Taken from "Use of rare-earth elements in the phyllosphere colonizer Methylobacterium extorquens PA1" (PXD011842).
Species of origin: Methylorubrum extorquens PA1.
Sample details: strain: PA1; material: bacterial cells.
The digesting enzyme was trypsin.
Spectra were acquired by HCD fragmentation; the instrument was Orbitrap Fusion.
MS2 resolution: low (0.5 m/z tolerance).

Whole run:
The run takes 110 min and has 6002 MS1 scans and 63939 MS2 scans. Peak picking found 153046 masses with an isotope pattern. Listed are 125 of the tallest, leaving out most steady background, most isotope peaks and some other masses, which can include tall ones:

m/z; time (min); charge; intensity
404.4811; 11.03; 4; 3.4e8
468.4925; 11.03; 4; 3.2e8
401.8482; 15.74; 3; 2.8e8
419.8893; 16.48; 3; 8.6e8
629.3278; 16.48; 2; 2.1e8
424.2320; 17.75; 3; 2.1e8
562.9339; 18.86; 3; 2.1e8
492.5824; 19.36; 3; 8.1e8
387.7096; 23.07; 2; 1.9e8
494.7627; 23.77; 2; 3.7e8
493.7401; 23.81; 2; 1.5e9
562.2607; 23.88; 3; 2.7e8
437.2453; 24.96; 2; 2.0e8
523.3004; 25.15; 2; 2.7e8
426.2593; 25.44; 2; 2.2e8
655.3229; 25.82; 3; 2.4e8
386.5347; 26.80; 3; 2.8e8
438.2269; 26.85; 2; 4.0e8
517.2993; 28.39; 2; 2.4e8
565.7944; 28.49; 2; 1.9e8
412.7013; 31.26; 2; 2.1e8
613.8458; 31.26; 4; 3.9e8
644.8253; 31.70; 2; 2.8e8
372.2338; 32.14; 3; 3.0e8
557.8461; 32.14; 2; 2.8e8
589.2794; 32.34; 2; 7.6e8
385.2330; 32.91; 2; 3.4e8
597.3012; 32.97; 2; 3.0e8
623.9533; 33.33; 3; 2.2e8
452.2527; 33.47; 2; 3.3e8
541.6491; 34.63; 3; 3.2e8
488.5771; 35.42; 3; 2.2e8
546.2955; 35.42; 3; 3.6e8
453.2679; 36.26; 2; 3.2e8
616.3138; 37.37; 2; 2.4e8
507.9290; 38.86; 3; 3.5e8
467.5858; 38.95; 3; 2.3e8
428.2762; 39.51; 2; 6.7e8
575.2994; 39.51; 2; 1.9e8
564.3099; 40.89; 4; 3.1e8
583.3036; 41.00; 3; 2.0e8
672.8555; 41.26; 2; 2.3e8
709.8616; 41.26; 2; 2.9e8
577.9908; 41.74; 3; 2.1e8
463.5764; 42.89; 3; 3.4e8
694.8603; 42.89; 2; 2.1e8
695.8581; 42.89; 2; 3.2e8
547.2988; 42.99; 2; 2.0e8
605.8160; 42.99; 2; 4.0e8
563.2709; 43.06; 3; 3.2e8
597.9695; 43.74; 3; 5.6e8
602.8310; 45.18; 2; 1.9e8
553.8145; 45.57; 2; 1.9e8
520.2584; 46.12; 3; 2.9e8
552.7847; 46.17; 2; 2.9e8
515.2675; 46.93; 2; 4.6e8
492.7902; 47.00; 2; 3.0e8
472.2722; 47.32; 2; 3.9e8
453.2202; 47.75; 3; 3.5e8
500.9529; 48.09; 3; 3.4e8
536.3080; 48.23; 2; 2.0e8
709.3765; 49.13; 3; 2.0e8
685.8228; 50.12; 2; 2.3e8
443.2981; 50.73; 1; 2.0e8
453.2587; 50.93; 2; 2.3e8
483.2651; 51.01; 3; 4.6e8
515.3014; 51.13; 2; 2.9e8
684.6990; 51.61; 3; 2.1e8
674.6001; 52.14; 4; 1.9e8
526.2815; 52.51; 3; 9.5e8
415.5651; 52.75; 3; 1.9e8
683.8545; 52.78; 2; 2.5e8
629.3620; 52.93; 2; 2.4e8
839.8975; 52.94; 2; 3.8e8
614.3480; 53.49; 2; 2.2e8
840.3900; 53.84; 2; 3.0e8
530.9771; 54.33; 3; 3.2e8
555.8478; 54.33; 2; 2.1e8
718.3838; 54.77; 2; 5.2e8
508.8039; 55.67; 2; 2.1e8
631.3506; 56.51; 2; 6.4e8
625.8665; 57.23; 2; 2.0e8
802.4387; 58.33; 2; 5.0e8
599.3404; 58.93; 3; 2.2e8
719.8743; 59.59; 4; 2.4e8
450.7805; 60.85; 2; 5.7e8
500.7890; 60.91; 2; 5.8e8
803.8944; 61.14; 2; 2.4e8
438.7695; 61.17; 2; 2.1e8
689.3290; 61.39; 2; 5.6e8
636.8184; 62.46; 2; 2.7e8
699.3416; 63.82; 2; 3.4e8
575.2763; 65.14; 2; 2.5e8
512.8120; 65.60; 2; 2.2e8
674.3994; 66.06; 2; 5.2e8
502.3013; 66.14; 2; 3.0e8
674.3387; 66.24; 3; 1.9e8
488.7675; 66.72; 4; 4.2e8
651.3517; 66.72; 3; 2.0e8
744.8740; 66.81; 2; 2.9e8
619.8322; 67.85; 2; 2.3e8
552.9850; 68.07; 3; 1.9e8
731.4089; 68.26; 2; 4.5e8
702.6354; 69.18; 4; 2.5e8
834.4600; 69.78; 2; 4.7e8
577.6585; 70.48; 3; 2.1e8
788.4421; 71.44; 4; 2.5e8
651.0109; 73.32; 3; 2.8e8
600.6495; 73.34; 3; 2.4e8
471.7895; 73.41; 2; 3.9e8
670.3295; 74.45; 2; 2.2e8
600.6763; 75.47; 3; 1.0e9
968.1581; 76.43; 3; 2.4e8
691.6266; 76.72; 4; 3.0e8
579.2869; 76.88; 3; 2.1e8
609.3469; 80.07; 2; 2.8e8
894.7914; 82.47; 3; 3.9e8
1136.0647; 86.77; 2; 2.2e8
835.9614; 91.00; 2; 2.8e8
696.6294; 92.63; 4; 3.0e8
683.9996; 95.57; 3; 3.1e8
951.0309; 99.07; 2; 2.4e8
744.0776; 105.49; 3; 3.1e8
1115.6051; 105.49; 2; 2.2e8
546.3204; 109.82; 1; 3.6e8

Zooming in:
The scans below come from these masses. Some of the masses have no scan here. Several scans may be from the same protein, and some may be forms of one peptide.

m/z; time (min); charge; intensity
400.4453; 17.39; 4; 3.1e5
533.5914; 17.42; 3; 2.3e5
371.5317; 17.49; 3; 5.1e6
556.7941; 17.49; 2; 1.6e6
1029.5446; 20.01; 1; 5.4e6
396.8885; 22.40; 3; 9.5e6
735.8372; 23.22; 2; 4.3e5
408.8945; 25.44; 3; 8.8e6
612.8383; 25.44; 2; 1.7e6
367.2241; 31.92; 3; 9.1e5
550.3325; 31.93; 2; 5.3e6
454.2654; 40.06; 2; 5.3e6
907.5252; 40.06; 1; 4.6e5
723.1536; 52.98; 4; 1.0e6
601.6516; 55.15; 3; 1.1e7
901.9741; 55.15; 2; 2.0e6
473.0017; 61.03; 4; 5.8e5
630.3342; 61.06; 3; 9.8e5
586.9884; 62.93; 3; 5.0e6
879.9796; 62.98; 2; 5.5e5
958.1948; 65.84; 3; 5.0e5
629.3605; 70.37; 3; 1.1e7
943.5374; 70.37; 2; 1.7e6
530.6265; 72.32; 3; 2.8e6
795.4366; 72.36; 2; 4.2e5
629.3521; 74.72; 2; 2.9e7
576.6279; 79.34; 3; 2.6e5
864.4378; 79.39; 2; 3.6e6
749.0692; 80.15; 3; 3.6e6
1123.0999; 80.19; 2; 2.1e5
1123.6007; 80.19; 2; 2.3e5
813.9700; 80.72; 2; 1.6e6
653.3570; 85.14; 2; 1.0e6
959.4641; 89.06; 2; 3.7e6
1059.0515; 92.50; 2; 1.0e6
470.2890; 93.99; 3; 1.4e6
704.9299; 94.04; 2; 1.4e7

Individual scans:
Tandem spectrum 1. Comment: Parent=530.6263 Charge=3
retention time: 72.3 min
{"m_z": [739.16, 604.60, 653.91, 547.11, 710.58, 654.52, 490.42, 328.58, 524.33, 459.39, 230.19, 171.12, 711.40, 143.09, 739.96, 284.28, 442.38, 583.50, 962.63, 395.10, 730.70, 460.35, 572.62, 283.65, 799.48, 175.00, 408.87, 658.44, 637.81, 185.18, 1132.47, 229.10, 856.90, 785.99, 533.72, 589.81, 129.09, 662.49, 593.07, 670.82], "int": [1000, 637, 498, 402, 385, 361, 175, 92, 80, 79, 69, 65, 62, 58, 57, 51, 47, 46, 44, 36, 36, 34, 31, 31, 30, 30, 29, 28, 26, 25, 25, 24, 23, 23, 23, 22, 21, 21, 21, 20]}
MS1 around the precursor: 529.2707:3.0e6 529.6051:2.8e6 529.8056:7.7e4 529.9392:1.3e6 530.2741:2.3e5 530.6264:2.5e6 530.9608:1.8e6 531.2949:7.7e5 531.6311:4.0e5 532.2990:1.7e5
Annotated peaks: 171.12 -> b2, 175.00 -> y1, 230.19 -> y3^2+, 284.28 -> b3, 408.87 -> y6^2+, 442.38 -> y3-17, 459.39 -> y3, 460.35 -> y3 13C, 490.42 -> y7^2+, 547.11 -> y8^2+, 604.60 -> y9^2+, 653.91 -> y10^2+, 710.58 -> y11^2+, 739.16 -> y12^2+, 799.48 -> y6-17
Call: LGIVDIYELDRQR - 99%
Source protein: Flagellar biosynthesis protein FliO (KEC54_14715, A0AAX3W8U3, Methylorubrum extorquens)

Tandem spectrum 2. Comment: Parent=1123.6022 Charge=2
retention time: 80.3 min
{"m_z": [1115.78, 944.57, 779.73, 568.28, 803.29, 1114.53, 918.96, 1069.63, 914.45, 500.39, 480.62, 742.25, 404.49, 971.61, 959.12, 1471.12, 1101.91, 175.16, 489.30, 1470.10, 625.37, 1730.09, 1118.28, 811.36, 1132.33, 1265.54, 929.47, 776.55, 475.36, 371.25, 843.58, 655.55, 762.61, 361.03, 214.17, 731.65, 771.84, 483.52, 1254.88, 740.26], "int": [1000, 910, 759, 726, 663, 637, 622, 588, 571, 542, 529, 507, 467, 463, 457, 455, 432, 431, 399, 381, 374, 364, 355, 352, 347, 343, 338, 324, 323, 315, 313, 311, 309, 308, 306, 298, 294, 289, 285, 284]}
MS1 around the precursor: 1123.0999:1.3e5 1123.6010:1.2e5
Annotated peaks: 404.49 -> b4, 475.36 -> y4, 500.39 -> b5-17, 776.55 -> b8, 843.58 -> y8, 944.57 -> b10 or y9, 1114.53 -> precursor-18^2+, 1470.10 -> y14
Call: AFANIGSDPALMLTGPVDVTKK isolated at M+1 - 60%; else anything else - 40%
Source protein: Acetyl-CoA C-acetyltransferase (KEC54_17890, A0AAX3WCM6, Methylorubrum extorquens), if the peptide is right

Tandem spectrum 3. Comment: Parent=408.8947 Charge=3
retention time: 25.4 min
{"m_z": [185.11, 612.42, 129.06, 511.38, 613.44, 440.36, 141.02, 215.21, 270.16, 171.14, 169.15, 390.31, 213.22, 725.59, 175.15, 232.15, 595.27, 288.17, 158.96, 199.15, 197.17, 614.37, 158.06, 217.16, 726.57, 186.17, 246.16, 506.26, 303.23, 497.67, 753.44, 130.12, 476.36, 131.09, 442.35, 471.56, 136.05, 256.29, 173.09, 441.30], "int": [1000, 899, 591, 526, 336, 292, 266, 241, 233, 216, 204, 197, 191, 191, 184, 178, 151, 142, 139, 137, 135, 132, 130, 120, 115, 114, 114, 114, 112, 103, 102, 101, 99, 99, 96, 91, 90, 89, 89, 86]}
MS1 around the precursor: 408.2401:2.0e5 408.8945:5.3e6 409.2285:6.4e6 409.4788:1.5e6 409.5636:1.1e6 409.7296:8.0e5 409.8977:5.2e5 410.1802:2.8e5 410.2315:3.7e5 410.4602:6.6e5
Annotated peaks: 175.15 -> y1, 185.11 -> a2, 213.22 -> b2, 246.16 -> y2, 256.29 -> a3 or y5^2+, 440.36 -> y4, 441.30 -> y4 13C, 471.56 -> y9^2+, 511.38 -> y5, 612.42 -> y6, 725.59 -> y7, 726.57 -> y7 13C
Call: VIASEITAGHAR - 99%
Source protein: Chromosome partitioning protein ParB (BK022_08090, A0A1S1P728, Methylorubrum extorquens)

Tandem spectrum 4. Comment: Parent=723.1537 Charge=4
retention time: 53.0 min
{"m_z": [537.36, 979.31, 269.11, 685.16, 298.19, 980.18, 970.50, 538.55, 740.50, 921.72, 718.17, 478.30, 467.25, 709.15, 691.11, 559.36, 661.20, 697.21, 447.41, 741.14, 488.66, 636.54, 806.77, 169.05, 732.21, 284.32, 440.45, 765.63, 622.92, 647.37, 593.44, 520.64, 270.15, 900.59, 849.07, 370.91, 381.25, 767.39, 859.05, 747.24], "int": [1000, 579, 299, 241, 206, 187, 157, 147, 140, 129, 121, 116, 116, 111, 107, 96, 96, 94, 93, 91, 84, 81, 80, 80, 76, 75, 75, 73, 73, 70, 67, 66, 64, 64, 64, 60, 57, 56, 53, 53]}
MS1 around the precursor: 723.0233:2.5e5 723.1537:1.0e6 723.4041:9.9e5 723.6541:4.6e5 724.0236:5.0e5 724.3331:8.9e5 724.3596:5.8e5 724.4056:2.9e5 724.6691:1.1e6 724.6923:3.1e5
Annotated peaks: 269.11 -> y5^2+, 440.45 -> y4, 467.25 -> y9^2+, 537.36 -> y5, 538.55 -> y5 13C, 636.54 -> y6, 709.15 -> b21^3+, 740.50 -> b14^2+, 765.63 -> y7, 921.72 -> b18^2+, 970.50 -> b19-17^2+ or b19-18^2+, 979.31 -> b19^2+
Call: QLQVALKRPSSAVTPPPADPAEVPPPAR - 90%
Source protein: Flagellar biosynthesis protein FliO (KEC54_14715, A0AAX3W8U3, Methylorubrum extorquens)

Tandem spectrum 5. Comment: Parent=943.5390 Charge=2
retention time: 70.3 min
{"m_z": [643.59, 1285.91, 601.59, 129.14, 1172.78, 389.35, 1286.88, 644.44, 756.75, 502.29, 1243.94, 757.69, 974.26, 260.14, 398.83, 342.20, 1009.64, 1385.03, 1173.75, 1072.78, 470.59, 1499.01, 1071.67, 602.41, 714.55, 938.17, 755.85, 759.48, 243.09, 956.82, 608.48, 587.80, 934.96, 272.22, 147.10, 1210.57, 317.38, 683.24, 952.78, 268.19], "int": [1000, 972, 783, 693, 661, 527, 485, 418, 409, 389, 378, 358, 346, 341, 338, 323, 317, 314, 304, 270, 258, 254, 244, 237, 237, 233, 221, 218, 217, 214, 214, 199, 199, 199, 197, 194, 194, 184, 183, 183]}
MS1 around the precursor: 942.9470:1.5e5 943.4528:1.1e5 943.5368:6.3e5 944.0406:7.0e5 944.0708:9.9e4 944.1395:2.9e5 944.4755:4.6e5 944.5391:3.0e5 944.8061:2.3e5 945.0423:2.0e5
Annotated peaks: 129.14 -> y1-18, 147.10 -> y1, 243.09 -> b2-17, 260.14 -> b2, 317.38 -> y3, 389.35 -> b3, 502.29 -> b4, 601.59 -> b5, 602.41 -> b5 13C, 643.59 -> y6, 644.44 -> y6 13C, 714.55 -> b6, 756.75 -> y7, 934.96 -> precursor-18^2+, 956.82 -> y9, 1071.67 -> y10, 1172.78 -> y11, 1173.75 -> y11 13C, 1243.94 -> b11, 1285.91 -> y12, 1286.88 -> y12 13C, 1385.03 -> y13
Call: MKELVITDSILPTQAVK - 99%
Source protein: Ribose-phosphate pyrophosphokinase (prs, A0A1S1P580, Methylorubrum extorquens)

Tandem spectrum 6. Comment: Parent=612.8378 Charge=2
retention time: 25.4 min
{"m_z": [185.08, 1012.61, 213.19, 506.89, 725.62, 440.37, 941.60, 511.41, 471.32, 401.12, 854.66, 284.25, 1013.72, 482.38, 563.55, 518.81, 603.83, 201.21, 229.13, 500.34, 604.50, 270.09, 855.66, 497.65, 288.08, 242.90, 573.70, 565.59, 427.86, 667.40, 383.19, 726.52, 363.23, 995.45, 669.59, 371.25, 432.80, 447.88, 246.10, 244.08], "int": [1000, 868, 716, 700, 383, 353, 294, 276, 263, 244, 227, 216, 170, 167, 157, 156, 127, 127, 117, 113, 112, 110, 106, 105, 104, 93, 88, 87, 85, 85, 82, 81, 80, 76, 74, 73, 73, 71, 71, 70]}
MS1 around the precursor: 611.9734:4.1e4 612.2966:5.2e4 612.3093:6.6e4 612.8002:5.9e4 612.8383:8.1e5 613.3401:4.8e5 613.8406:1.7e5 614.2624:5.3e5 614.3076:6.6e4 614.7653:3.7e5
The same neutral mass as scan 3, in a different charge state and at about the same time. The peaks in common include scan 3's b2, y2, y4, y5, y7 and y9^2+.
Annotated peaks: 185.08 -> a2, 213.19 -> b2, 246.10 -> y2, 284.25 -> b3, 363.23 -> y7^2+, 371.25 -> b4, 383.19 -> y3, 427.86 -> y8^2+, 440.37 -> y4, 471.32 -> y9^2+, 482.38 -> b5-18, 500.34 -> b5, 506.89 -> y10^2+, 511.41 -> y5, 563.55 -> y11^2+, 603.83 -> precursor-18^2+, 725.62 -> y7, 726.52 -> y7 13C, 854.66 -> y8, 855.66 -> y8 13C, 941.60 -> y9, 995.45 -> y10-17, 1012.61 -> y10, 1013.72 -> y10 13C
Call: VIASEITAGHAR - 99%
Source protein: Chromosome partitioning protein ParB (BK022_08090, A0A1S1P728, Methylorubrum extorquens)

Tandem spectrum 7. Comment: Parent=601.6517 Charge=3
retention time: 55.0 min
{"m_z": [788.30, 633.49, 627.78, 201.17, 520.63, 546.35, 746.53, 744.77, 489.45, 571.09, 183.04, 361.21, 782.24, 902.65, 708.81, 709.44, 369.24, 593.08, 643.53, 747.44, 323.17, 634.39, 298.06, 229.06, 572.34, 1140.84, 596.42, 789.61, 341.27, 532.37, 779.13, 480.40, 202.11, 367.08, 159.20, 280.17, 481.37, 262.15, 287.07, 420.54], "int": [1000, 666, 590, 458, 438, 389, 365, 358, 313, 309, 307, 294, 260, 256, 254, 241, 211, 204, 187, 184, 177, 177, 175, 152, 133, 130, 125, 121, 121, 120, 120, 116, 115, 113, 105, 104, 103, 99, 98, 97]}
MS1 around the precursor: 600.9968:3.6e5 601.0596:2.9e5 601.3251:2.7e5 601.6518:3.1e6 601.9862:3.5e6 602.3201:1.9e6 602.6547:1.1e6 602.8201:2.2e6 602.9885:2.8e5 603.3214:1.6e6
Annotated peaks: 201.17 -> a2, 229.06 -> b2, 262.15 -> y2, 361.21 -> y3, 369.24 -> b4-18, 489.45 -> y5, 520.63 -> y11^2+, 532.37 -> b5-18, 546.35 -> y6, 571.09 -> y12^2+, 627.78 -> y13^2+, 633.49 -> y7, 634.39 -> y7 13C, 708.81 -> y14^2+, 744.77 -> y15^2+, 746.53 -> y8, 747.44 -> y8 13C, 779.13 -> y16-18^2+, 788.30 -> y16^2+, 902.65 -> y10, 1140.84 -> y12
Call: EVSAYITHGVLSGGAVSR - 99%
Source protein: Ribose-phosphate pyrophosphokinase (prs, A0A1S1P580, Methylorubrum extorquens)

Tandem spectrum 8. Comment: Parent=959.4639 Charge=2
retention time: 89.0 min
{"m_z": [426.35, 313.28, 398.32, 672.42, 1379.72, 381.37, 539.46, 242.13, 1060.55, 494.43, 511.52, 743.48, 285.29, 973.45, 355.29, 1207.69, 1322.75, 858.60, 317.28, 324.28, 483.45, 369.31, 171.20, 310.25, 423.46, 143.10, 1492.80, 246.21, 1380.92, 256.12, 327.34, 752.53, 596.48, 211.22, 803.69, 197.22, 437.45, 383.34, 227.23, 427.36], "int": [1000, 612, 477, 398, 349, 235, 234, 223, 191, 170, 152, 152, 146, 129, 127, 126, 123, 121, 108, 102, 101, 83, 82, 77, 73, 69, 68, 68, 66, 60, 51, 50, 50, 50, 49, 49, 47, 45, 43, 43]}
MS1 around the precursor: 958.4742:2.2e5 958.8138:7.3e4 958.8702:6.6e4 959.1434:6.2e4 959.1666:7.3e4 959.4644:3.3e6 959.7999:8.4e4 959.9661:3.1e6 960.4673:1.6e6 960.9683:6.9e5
Annotated peaks: 143.10 -> a2, 171.20 -> b2, 242.13 -> b3, 246.21 -> y2, 285.29 -> a4, 313.28 -> b4, 317.28 -> y3, 398.32 -> a5, 426.35 -> b5, 427.36 -> b5 13C, 511.52 -> a6, 539.46 -> b6, 596.48 -> b7, 672.42 -> y6, 743.48 -> y7, 803.69 -> y15^2+, 858.60 -> b9, 973.45 -> y9, 1060.55 -> y10, 1207.69 -> y11, 1322.75 -> y12, 1379.72 -> y13, 1492.80 -> y14
Call: GLAALIGDFSDDAPEEAAR - 99%
Source protein: Chromosome partitioning protein ParB (BK022_08090, A0A1S1P728, Methylorubrum extorquens)

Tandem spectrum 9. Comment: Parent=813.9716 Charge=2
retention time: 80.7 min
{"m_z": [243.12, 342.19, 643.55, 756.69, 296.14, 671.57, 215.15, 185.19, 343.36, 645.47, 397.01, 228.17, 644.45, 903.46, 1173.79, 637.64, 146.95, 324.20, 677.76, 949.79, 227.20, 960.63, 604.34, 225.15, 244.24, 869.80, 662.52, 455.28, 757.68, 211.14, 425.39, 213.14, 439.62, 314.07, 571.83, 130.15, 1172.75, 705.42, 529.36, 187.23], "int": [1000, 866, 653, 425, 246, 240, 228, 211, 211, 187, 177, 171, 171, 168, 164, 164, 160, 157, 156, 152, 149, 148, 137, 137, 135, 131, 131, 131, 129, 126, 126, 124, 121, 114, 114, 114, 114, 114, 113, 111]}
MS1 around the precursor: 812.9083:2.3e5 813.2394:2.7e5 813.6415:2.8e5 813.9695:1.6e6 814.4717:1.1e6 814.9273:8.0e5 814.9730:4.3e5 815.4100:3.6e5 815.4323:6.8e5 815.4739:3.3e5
Relative to scan 5, this peptide measures about 259.13 Da lighter. Recurring here: scan 5's y1, y7 and y11. Moved by the same mass: that scan's b4 to 243.12 (b2 here), b5 to 342.19 (b3 here), b6 to 455.28 (b4 here).
Annotated peaks: 130.15 -> y1-17, 146.95 -> y1, 215.15 -> a2, 225.15 -> b2-18, 228.17 -> y2-18, 243.12 -> b2, 324.20 -> b3-18, 342.19 -> b3, 455.28 -> b4, 529.36 -> y5-17, 643.55 -> y6 or y12^2+, 671.57 -> b6, 756.69 -> y7, 757.68 -> y7 13C, 869.80 -> y8, 1172.75 -> y11
Call: ELVITDSILPTQAVK - 99%
Source protein: Ribose-phosphate pyrophosphokinase (prs, A0A1S1P580, Methylorubrum extorquens)

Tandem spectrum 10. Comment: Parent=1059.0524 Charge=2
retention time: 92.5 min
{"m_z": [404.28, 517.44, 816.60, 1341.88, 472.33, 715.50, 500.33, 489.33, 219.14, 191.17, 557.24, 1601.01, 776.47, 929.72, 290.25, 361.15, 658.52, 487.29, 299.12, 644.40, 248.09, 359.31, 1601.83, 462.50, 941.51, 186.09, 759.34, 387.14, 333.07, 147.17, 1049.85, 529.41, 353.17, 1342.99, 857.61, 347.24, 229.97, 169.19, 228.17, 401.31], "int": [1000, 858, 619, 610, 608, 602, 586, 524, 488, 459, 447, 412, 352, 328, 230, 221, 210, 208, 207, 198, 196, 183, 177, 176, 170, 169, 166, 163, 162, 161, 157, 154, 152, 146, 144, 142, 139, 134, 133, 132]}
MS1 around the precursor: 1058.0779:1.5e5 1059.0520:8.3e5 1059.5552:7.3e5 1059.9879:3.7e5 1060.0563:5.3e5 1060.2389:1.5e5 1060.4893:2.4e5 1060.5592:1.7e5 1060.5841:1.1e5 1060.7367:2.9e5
Annotated peaks: 147.17 -> y1, 191.17 -> a2, 219.14 -> b2, 248.09 -> y2, 290.25 -> b3, 347.24 -> y3, 404.28 -> b4, 462.50 -> y4, 489.33 -> a5, 500.33 -> b5-17, 517.44 -> b5, 644.40 -> b7-17, 658.52 -> y6, 715.50 -> y7, 759.34 -> b8-17, 776.47 -> b8, 816.60 -> y8, 857.61 -> y17^2+, 929.72 -> y9, 1341.88 -> y13, 1342.99 -> y13 13C, 1601.01 -> y16, 1601.83 -> y16 13C
Call: AFANIGSDPALMLTGPVDVTK - 99%
Source protein: Acetyl-CoA C-acetyltransferase (KEC54_17890, A0AAX3WCM6, Methylorubrum extorquens)

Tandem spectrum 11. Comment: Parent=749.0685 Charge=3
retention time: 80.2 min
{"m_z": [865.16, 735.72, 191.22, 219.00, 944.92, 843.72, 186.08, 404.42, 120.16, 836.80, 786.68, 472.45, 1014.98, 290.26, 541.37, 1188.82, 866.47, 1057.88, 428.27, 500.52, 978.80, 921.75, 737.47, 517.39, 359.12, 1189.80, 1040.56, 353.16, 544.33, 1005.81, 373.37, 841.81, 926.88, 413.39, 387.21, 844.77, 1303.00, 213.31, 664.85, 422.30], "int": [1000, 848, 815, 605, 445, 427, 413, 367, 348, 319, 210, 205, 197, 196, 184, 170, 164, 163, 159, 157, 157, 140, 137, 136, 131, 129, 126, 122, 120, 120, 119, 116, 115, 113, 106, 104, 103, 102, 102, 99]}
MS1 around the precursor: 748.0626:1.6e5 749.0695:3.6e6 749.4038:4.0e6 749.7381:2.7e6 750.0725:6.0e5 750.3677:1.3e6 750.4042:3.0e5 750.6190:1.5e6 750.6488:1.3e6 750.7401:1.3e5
Compared with scan 10, this peptide measures about 128.09 Da heavier. Shared peaks include that scan's b3, b4 and b5. Shifted by that mass, divided by the ion's charge: that scan's y6 to 786.68 (y7 here), y7 to 843.72 (y8 here), y8 to 944.92 (y9 here), y17^2+ to 921.75 (y18^2+ here).
Annotated peaks: 120.16 -> immonium F, 191.22 -> a2, 290.26 -> b3, 404.42 -> b4, 500.52 -> b5-17, 517.39 -> b5, 735.72 -> y14^2+, 786.68 -> y7, 836.80 -> y16^2+, 843.72 -> y8, 844.77 -> y8 13C, 865.16 -> y17^2+, 921.75 -> y18^2+, 926.88 -> b19-18^2+ or y9-18, 944.92 -> y9, 978.80 -> y19^2+, 1057.88 -> y10 or b11, 1188.82 -> y11 or b12
Call: AFANIGSDPALMLTGPVDVTKK - 99%
Source protein: Acetyl-CoA C-acetyltransferase (KEC54_17890, A0AAX3WCM6, Methylorubrum extorquens)

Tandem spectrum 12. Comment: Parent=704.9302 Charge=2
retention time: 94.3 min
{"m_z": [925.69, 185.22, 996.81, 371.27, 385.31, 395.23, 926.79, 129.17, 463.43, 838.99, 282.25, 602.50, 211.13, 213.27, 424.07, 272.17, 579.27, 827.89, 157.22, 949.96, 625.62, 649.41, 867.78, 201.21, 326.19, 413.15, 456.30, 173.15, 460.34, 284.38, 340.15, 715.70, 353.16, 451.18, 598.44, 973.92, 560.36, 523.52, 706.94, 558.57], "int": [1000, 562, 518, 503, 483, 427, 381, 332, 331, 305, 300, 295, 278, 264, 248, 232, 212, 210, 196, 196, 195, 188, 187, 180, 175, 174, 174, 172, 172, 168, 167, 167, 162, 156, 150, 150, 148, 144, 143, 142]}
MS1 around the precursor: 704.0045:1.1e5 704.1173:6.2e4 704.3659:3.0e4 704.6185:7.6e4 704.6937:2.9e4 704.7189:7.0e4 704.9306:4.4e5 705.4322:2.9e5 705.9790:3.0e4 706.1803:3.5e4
Annotated peaks: 157.22 -> y1-18, 185.22 -> a2, 213.27 -> b2, 272.17 -> a3, 282.25 -> b3-18, 385.31 -> a4, 395.23 -> b4-18, 456.30 -> a5, 463.43 -> y9^2+, 602.50 -> y6, 715.70 -> y7, 925.69 -> y9, 926.79 -> y9 13C, 996.81 -> y10
Call: VISIAPLLGEAIGR - 90%
Source protein: Ribose-phosphate pyrophosphokinase (prs, A0A1S1P580, Methylorubrum extorquens)

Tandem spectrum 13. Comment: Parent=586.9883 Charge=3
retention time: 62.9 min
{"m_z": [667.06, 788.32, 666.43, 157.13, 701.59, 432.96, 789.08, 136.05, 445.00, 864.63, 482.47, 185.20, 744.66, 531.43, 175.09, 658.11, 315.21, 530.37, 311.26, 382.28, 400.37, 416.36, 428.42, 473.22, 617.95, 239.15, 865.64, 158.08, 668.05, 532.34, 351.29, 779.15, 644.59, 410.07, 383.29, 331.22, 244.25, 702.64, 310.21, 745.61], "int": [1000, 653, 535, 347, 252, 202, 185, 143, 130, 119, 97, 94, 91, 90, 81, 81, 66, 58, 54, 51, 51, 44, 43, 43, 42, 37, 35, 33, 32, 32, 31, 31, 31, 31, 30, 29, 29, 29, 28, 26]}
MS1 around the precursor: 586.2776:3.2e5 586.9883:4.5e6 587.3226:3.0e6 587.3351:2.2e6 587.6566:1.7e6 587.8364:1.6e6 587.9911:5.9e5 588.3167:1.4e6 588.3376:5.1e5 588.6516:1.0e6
Annotated peaks: 157.13 -> a2 or y1-18, 175.09 -> y1, 185.20 -> b2, 244.25 -> a3, 311.26 -> b4-18, 331.22 -> y2, 428.42 -> b5, 445.00 -> y12^3+, 617.95 -> y11^2+, 666.43 -> y12^2+, 744.66 -> y14^2+, 788.32 -> y15^2+
Call: ALSGVPGTFEIVAGERR - 90%
Source protein: Chromosome partitioning protein ParB (BK022_08090, A0A1S1P728, Methylorubrum extorquens)

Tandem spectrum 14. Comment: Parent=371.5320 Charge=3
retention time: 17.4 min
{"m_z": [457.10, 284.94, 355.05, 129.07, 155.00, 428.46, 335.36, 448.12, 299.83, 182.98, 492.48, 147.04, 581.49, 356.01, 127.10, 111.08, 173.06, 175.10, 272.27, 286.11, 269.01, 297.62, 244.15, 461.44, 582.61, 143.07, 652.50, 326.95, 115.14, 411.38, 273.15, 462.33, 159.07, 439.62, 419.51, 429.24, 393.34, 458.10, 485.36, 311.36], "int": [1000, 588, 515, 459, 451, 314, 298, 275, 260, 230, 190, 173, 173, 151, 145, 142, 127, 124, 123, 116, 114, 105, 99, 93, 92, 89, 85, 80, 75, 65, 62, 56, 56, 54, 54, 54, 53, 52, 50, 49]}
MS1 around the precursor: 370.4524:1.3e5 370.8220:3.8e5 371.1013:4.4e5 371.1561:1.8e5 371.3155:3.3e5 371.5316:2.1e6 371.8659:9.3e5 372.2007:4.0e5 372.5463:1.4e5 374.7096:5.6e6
Annotated peaks: 173.06 -> a2, 175.10 -> y1, 272.27 -> y2, 299.83 -> y5^2+, 335.36 -> y6^2+, 411.38 -> y3-17, 419.51 -> y8-18^2+, 428.46 -> y3 or y8^2+, 457.10 -> y9^2+, 492.48 -> y10^2+, 652.50 -> y6-17
Call: EAGDAAGLRPR - 99%
Source protein: Acetyl-CoA C-acetyltransferase (KEC54_17890, A0AAX3WCM6, Methylorubrum extorquens)

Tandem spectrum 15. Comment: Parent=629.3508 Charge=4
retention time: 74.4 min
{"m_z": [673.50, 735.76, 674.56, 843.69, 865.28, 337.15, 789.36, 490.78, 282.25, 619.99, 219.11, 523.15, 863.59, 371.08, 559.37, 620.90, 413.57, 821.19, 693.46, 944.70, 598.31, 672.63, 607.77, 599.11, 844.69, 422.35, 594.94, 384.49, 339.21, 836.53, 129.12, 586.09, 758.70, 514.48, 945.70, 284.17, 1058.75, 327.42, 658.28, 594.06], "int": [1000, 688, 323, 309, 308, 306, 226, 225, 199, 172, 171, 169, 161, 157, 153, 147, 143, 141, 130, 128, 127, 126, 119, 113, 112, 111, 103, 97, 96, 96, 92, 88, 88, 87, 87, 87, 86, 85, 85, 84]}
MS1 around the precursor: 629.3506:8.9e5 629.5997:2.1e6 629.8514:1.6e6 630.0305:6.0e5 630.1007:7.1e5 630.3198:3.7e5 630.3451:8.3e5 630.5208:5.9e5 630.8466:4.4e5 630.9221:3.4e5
Against scan 11, the neutral mass is about 269.19 Da heavier. Shared peaks include that scan's y9 and y14^2+. Moved by the same mass: scan 11's b3 to 559.37 (b5 here), b4 to 673.50 (b6 here).
Annotated peaks: 337.15 -> b6^2+, 422.35 -> b8^2+ or y8^2+, 559.37 -> b5, 594.94 -> y11^2+, 607.77 -> b12^2+, 673.50 -> b6, 674.56 -> b6 13C, 735.76 -> y14^2+, 836.53 -> b16^2+ or y16^2+, 843.69 -> y8 or b8, 865.28 -> y17^2+ or b17^2+, 944.70 -> y9, 945.70 -> y9 13C
Call: IRAFANIGSDPALMLTGPVDVTKK - 90%
Source protein: Acetyl-CoA C-acetyltransferase (KEC54_17890, A0AAX3WCM6, Methylorubrum extorquens)

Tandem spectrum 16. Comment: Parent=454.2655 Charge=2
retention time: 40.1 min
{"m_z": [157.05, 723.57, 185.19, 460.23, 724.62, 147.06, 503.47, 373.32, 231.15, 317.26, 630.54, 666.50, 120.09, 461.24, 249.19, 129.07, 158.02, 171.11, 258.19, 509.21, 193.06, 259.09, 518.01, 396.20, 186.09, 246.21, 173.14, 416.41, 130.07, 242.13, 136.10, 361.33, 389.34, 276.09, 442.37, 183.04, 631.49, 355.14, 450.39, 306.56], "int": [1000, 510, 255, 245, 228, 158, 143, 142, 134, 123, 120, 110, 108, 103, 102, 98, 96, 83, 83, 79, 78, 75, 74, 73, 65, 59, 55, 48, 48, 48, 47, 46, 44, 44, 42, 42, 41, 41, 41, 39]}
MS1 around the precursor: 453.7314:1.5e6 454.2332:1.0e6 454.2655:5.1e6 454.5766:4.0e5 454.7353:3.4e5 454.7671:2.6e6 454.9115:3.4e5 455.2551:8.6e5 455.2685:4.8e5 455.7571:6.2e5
Annotated peaks: 129.07 -> y1-18, 136.10 -> immonium Y, 147.06 -> y1, 157.05 -> a2, 185.19 -> b2, 242.13 -> b3, 246.21 -> y2, 317.26 -> y3, 416.41 -> y4, 503.47 -> y5, 666.50 -> y6, 723.57 -> y7, 724.62 -> y7 13C
Call: ALGYSVAVK - 99%
Source protein: Chromosome partitioning protein ParB (BK022_08090, A0A1S1P728, Methylorubrum extorquens)

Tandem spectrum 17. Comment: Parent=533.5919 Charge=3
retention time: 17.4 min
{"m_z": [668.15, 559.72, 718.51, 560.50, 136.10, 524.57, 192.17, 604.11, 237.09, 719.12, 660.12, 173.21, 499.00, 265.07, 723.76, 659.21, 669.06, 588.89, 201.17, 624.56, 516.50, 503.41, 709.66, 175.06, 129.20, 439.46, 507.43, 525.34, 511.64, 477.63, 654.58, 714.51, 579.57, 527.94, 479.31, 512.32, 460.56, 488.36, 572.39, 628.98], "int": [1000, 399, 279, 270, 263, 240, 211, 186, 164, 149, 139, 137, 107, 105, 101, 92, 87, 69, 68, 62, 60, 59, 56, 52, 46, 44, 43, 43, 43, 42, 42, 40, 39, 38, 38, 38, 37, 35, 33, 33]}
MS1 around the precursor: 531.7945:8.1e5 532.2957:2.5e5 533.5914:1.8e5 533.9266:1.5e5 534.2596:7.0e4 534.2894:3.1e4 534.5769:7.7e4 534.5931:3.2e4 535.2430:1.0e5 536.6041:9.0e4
Annotated peaks: 129.20 -> y1-18, 136.10 -> immonium Y, 237.09 -> a2, 265.07 -> b2, 512.32 -> b9^2+, 524.57 -> y8^2+, 559.72 -> b10-18^2+, 588.89 -> y9^2+, 624.56 -> y10^2+, 668.15 -> y11^2+, 718.51 -> y12^2+
Call: YTSAEERDALC[+57.0215]RK - 99%
Source protein: Chromosome partitioning protein ParB (BK022_08090, A0A1S1P728, Methylorubrum extorquens)

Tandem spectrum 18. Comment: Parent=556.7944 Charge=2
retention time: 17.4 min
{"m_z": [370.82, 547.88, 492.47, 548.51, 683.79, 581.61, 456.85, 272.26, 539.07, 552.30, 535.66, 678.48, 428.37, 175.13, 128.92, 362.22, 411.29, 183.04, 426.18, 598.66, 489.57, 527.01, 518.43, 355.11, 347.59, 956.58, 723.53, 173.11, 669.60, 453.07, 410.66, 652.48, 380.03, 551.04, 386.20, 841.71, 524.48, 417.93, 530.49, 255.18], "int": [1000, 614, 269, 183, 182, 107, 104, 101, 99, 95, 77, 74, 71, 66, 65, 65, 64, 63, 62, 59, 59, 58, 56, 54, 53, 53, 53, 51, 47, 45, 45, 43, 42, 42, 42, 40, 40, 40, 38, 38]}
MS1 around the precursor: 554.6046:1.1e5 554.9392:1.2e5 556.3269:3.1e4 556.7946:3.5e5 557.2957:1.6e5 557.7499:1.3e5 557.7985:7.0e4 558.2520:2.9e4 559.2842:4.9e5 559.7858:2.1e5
Same neutral mass as scan 14, in a different charge state and at about the same time. The peaks in common include scan 14's y1, y2, y9^2+ and y10^2+.
Annotated peaks: 173.11 -> a2, 175.13 -> y1, 183.04 -> b2-18, 255.18 -> y2-17, 272.26 -> y2, 355.11 -> b4-18, 370.82 -> y7^2+, 411.29 -> y3-17, 426.18 -> b5-18, 428.37 -> y3, 456.85 -> y9^2+, 492.47 -> y10^2+, 524.48 -> y4-17, 547.88 -> precursor-18^2+, 581.61 -> y5-17, 652.48 -> y6-17, 669.60 -> y6, 723.53 -> y7-17
Call: EAGDAAGLRPR - 99%
Source protein: Acetyl-CoA C-acetyltransferase (KEC54_17890, A0AAX3WCM6, Methylorubrum extorquens)

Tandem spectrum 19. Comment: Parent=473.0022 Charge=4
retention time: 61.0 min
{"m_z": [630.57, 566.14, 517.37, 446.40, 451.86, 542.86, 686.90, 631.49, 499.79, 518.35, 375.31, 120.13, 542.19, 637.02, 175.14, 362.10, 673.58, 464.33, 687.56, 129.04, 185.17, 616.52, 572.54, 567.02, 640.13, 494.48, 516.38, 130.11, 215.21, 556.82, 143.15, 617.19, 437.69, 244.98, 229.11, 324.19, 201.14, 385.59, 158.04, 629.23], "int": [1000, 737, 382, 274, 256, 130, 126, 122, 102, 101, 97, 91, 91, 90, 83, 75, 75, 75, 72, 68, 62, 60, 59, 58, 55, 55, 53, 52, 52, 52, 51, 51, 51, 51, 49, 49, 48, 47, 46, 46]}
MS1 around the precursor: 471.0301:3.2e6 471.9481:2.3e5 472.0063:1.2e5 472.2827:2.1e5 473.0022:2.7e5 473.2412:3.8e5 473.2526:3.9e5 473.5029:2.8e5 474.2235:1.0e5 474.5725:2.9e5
Annotated peaks: 120.13 -> immonium F, 175.14 -> y1, 375.31 -> y3, 446.40 -> y4, 451.86 -> b7^2+, 494.48 -> y9^2+, 517.37 -> y5, 518.35 -> y5 13C, 566.14 -> b9^2+, 630.57 -> b10^2+ or y6, 686.90 -> b11^2+
Call: RRFSEPELDELAASIR - 99%
Source protein: Chromosome partitioning protein ParB (BK022_08090, A0A1S1P728, Methylorubrum extorquens)

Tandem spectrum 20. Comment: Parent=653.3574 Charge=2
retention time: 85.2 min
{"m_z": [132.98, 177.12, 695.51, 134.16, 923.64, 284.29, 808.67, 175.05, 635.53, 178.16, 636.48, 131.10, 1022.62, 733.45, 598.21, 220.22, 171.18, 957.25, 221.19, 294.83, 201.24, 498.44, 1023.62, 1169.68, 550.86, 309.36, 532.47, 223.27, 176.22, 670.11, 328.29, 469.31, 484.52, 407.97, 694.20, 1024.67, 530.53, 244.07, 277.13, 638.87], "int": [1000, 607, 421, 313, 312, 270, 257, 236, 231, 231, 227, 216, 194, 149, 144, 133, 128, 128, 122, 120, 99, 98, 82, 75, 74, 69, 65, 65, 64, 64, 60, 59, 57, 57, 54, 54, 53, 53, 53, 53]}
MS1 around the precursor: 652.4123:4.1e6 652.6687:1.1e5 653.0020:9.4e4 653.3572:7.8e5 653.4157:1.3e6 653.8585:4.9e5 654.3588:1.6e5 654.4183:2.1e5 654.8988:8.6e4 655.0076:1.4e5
Against scan 1, this peptide measures about 284.16 Da lighter. The peaks in common include that scan's b2, b3 and y1.
Annotated peaks: 171.18 -> b2, 175.05 -> y1, 284.29 -> b3, 498.44 -> b5, 532.47 -> y4, 695.51 -> y5, 808.67 -> y6, 923.64 -> y7, 1022.62 -> y8, 1023.62 -> y8 13C
Call: LGIVDIYELDR - 99%
Source protein: Flagellar biosynthesis protein FliO (KEC54_14715, A0AAX3W8U3, Methylorubrum extorquens)

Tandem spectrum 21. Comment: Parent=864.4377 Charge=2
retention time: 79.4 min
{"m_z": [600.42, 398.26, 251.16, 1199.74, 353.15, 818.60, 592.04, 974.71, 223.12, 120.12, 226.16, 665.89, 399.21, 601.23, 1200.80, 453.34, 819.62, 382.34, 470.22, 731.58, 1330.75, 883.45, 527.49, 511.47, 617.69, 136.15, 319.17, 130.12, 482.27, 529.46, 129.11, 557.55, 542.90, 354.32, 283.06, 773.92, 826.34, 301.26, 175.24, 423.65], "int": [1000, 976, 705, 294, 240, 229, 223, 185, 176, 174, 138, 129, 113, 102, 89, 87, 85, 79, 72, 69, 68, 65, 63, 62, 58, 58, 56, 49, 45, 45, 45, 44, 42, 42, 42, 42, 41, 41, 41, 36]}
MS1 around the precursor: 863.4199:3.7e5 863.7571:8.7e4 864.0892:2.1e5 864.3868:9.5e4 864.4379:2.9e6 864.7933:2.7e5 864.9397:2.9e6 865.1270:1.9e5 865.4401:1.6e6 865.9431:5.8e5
Annotated peaks: 120.12 -> immonium F, 129.11 -> y1-18, 130.12 -> y1-17, 136.15 -> immonium Y, 223.12 -> a2, 251.16 -> b2, 301.26 -> y3-18, 319.17 -> y3, 398.26 -> b3, 399.21 -> b3 13C, 527.49 -> y5-18, 529.46 -> b4, 542.90 -> y11-18^2+, 600.42 -> y12^2+, 665.89 -> y13^2+, 731.58 -> y7, 818.60 -> y8, 819.62 -> y8 13C, 974.71 -> y10, 1199.74 -> y12, 1200.80 -> y12 13C, 1330.75 -> y13
Call: SYFMPQGVSADLIATK - 90%
Source protein: Acetyl-CoA C-acetyltransferase (KEC54_17890, A0AAX3WCM6, Methylorubrum extorquens)

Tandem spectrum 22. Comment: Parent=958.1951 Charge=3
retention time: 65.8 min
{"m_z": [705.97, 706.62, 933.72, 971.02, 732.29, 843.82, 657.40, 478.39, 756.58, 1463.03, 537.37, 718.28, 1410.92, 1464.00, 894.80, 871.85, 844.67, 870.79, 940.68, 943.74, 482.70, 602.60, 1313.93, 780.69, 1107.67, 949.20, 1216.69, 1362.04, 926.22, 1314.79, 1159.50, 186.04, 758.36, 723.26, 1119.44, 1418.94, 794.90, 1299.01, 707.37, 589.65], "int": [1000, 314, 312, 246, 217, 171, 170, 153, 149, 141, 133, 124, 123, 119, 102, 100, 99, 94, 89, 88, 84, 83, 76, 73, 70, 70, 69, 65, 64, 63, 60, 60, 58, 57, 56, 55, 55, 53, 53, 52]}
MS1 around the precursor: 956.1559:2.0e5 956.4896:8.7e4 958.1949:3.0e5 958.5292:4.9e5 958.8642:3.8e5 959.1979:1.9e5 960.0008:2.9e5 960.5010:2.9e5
Compared with scan 4, the neutral mass is about 17.02 Da lighter. Recurring here: scan 4's y5. Shifted by that mass, divided by the ion's charge: that scan's b14^2+ to 732.29, b19^2+ to 971.02.
Annotated peaks: 537.37 -> y5, 657.40 -> y13^2+, 705.97 -> y14^2+, 723.26 -> b14-18^2+, 732.29 -> b14^2+, 756.58 -> y15^2+, 780.69 -> b15^2+, 933.72 -> y9, 971.02 -> b19^2+, 1216.69 -> y12, 1313.93 -> y13, 1314.79 -> y13 13C, 1362.04 -> b13, 1410.92 -> y14, 1463.03 -> b14, 1464.00 -> b14 13C
Call: [-17.0265]-QLQVALKRPSSAVTPPPADPAEVPPPAR - 90%
Source protein: Flagellar biosynthesis protein FliO (KEC54_14715, A0AAX3W8U3, Methylorubrum extorquens)

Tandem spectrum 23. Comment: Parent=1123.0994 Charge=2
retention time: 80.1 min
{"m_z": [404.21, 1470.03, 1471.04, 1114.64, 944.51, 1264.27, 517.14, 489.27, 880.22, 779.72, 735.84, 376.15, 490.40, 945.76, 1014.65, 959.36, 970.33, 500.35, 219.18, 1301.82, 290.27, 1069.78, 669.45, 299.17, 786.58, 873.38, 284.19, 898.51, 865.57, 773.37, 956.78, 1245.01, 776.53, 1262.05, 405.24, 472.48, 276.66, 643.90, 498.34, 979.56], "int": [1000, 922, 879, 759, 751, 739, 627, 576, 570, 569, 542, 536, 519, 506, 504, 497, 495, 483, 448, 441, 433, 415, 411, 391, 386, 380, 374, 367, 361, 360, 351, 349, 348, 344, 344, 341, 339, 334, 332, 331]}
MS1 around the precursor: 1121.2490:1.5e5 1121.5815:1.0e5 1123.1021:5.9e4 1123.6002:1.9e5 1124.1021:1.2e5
The same neutral mass as scan 11, in a different charge state and at about the same time. Recurring here: scan 11's b3, b4, b5, y7 and y14^2+.
Annotated peaks: 219.18 -> b2, 290.27 -> b3, 376.15 -> y3, 404.21 -> b4, 405.24 -> b4 13C, 500.35 -> b5-17, 517.14 -> b5, 735.84 -> y14^2+, 776.53 -> b8, 786.58 -> y7, 873.38 -> b9, 944.51 -> b10 or y9, 1301.82 -> y12, 1470.03 -> y14, 1471.04 -> y14 13C
Call: AFANIGSDPALMLTGPVDVTKK - 90%
Source protein: Acetyl-CoA C-acetyltransferase (KEC54_17890, A0AAX3WCM6, Methylorubrum extorquens)

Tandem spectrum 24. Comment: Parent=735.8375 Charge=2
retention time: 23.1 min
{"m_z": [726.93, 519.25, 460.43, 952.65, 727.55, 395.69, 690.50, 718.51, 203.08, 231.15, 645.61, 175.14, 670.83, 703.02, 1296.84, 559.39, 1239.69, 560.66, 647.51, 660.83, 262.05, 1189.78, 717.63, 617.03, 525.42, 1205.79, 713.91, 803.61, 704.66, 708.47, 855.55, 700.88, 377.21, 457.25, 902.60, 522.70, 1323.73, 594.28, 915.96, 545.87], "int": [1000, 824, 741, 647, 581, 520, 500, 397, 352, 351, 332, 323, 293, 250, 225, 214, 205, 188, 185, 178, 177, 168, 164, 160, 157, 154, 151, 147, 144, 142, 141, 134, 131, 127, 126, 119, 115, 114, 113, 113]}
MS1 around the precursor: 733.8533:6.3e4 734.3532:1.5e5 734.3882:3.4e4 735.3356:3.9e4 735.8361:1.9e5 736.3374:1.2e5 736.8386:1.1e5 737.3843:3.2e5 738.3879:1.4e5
Annotated peaks: 175.14 -> y1, 395.69 -> y6^2+, 460.43 -> y7^2+, 519.25 -> y4, 560.66 -> y9^2+, 645.61 -> y11-18^2+, 726.93 -> precursor-18^2+, 902.60 -> y7-17, 952.65 -> b8, 1189.78 -> y10-17, 1296.84 -> b11
Call: YTSAEERDALC[+57.0215]R - 90%
Source protein: Chromosome partitioning protein ParB (BK022_08090, A0A1S1P728, Methylorubrum extorquens)

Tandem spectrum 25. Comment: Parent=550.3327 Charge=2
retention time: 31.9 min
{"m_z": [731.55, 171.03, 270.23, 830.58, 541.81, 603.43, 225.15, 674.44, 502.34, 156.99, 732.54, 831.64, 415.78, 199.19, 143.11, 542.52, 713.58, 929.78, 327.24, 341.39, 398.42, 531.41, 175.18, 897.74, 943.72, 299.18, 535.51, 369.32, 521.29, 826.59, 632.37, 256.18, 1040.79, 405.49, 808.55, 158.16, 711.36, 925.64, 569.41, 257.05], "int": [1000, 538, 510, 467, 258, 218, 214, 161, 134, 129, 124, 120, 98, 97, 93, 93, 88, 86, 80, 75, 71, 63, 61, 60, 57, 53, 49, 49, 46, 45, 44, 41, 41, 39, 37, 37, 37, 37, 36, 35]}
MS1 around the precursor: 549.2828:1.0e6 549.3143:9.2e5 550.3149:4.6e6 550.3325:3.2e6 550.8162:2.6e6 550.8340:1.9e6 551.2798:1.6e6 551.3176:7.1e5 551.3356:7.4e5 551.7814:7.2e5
Annotated peaks: 175.18 -> y1, 256.18 -> y2-18, 270.23 -> b2, 341.39 -> a3, 369.32 -> b3, 415.78 -> y8^2+, 531.41 -> y5, 569.41 -> b5, 731.55 -> y7, 732.54 -> y7 13C, 808.55 -> b8-18, 826.59 -> b8, 830.58 -> y8, 831.64 -> y8 13C, 943.72 -> y9
Call: RIVAEGLSVR - 99%
Source protein: Chromosome partitioning protein ParB (BK022_08090, A0A1S1P728, Methylorubrum extorquens)

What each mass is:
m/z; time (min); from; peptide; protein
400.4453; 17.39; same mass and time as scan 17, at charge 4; YTSAEERDALC[+57.0215]RK; Chromosome partitioning protein ParB (A0A1S1P728)
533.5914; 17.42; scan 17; YTSAEERDALC[+57.0215]RK; Chromosome partitioning protein ParB (A0A1S1P728)
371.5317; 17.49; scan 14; EAGDAAGLRPR; Acetyl-CoA C-acetyltransferase (A0AAX3WCM6)
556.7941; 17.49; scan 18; EAGDAAGLRPR; Acetyl-CoA C-acetyltransferase (A0AAX3WCM6)
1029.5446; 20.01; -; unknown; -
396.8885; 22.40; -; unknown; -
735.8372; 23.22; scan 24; YTSAEERDALC[+57.0215]R; Chromosome partitioning protein ParB (A0A1S1P728)
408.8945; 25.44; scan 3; VIASEITAGHAR; Chromosome partitioning protein ParB (A0A1S1P728)
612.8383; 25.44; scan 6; VIASEITAGHAR; Chromosome partitioning protein ParB (A0A1S1P728)
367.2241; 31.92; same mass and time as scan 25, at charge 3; RIVAEGLSVR; Chromosome partitioning protein ParB (A0A1S1P728)
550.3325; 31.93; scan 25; RIVAEGLSVR; Chromosome partitioning protein ParB (A0A1S1P728)
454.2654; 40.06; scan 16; ALGYSVAVK; Chromosome partitioning protein ParB (A0A1S1P728)
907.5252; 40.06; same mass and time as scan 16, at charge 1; ALGYSVAVK; Chromosome partitioning protein ParB (A0A1S1P728)
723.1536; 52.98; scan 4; QLQVALKRPSSAVTPPPADPAEVPPPAR; Flagellar biosynthesis protein FliO (A0AAX3W8U3)
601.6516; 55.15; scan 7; EVSAYITHGVLSGGAVSR; prs
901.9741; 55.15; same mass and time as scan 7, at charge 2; EVSAYITHGVLSGGAVSR; prs
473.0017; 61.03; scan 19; RRFSEPELDELAASIR; Chromosome partitioning protein ParB (A0A1S1P728)
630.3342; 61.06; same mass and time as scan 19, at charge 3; RRFSEPELDELAASIR; Chromosome partitioning protein ParB (A0A1S1P728)
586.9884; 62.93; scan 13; ALSGVPGTFEIVAGERR; Chromosome partitioning protein ParB (A0A1S1P728)
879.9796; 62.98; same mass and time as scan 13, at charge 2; ALSGVPGTFEIVAGERR; Chromosome partitioning protein ParB (A0A1S1P728)
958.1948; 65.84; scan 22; [-17.0265]-QLQVALKRPSSAVTPPPADPAEVPPPAR; Flagellar biosynthesis protein FliO (A0AAX3W8U3)
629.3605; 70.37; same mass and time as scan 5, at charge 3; MKELVITDSILPTQAVK; prs
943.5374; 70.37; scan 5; MKELVITDSILPTQAVK; prs
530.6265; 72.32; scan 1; LGIVDIYELDRQR; Flagellar biosynthesis protein FliO (A0AAX3W8U3)
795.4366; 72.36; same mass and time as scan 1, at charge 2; LGIVDIYELDRQR; Flagellar biosynthesis protein FliO (A0AAX3W8U3)
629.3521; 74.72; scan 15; IRAFANIGSDPALMLTGPVDVTKK; Acetyl-CoA C-acetyltransferase (A0AAX3WCM6)
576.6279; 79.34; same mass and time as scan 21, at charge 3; SYFMPQGVSADLIATK; Acetyl-CoA C-acetyltransferase (A0AAX3WCM6)
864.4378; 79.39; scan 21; SYFMPQGVSADLIATK; Acetyl-CoA C-acetyltransferase (A0AAX3WCM6)
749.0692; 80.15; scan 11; AFANIGSDPALMLTGPVDVTKK; Acetyl-CoA C-acetyltransferase (A0AAX3WCM6)
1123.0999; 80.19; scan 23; AFANIGSDPALMLTGPVDVTKK; Acetyl-CoA C-acetyltransferase (A0AAX3WCM6)
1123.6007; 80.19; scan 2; AFANIGSDPALMLTGPVDVTKK isolated at M+1 (uncertain); Acetyl-CoA C-acetyltransferase (A0AAX3WCM6), if the peptide is right
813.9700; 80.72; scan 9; ELVITDSILPTQAVK; prs
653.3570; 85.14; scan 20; LGIVDIYELDR; Flagellar biosynthesis protein FliO (A0AAX3W8U3)
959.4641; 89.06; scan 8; GLAALIGDFSDDAPEEAAR; Chromosome partitioning protein ParB (A0A1S1P728)
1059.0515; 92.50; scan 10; AFANIGSDPALMLTGPVDVTK; Acetyl-CoA C-acetyltransferase (A0AAX3WCM6)
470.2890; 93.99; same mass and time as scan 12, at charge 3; VISIAPLLGEAIGR; prs
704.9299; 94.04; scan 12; VISIAPLLGEAIGR; prs

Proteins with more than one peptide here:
- Scans 1, 4, 20 and 22: 3 peptides of Flagellar biosynthesis protein FliO (KEC54_14715, A0AAX3W8U3, Methylorubrum extorquens). These scans cover residues 87-99 and 278-305 of its 439 residues.
- Scans 3, 6, 8, 13, 16, 17, 19, 24 and 25: 8 peptides of Chromosome partitioning protein ParB (BK022_08090, A0A1S1P728, Methylorubrum extorquens). These scans cover residues 13-31, 54-69, 81-97, 186-197, 211-220, 261-269 and 282-294 of its 298 residues.
- Scans 5, 7, 9 and 12: 4 peptides of Ribose-phosphate pyrophosphokinase (prs, A0A1S1P580, Methylorubrum extorquens). These scans cover residues 243-260, 266-282 and 289-302 of its 314 residues.
- Scans 10, 11, 14, 15, 18, 21 and 23: 5 peptides of Acetyl-CoA C-acetyltransferase (KEC54_17890, A0AAX3WCM6, Methylorubrum extorquens). These scans cover residues 143-158, 272-282 and 285-308 of its 402 residues. Scan 2 may belong here too.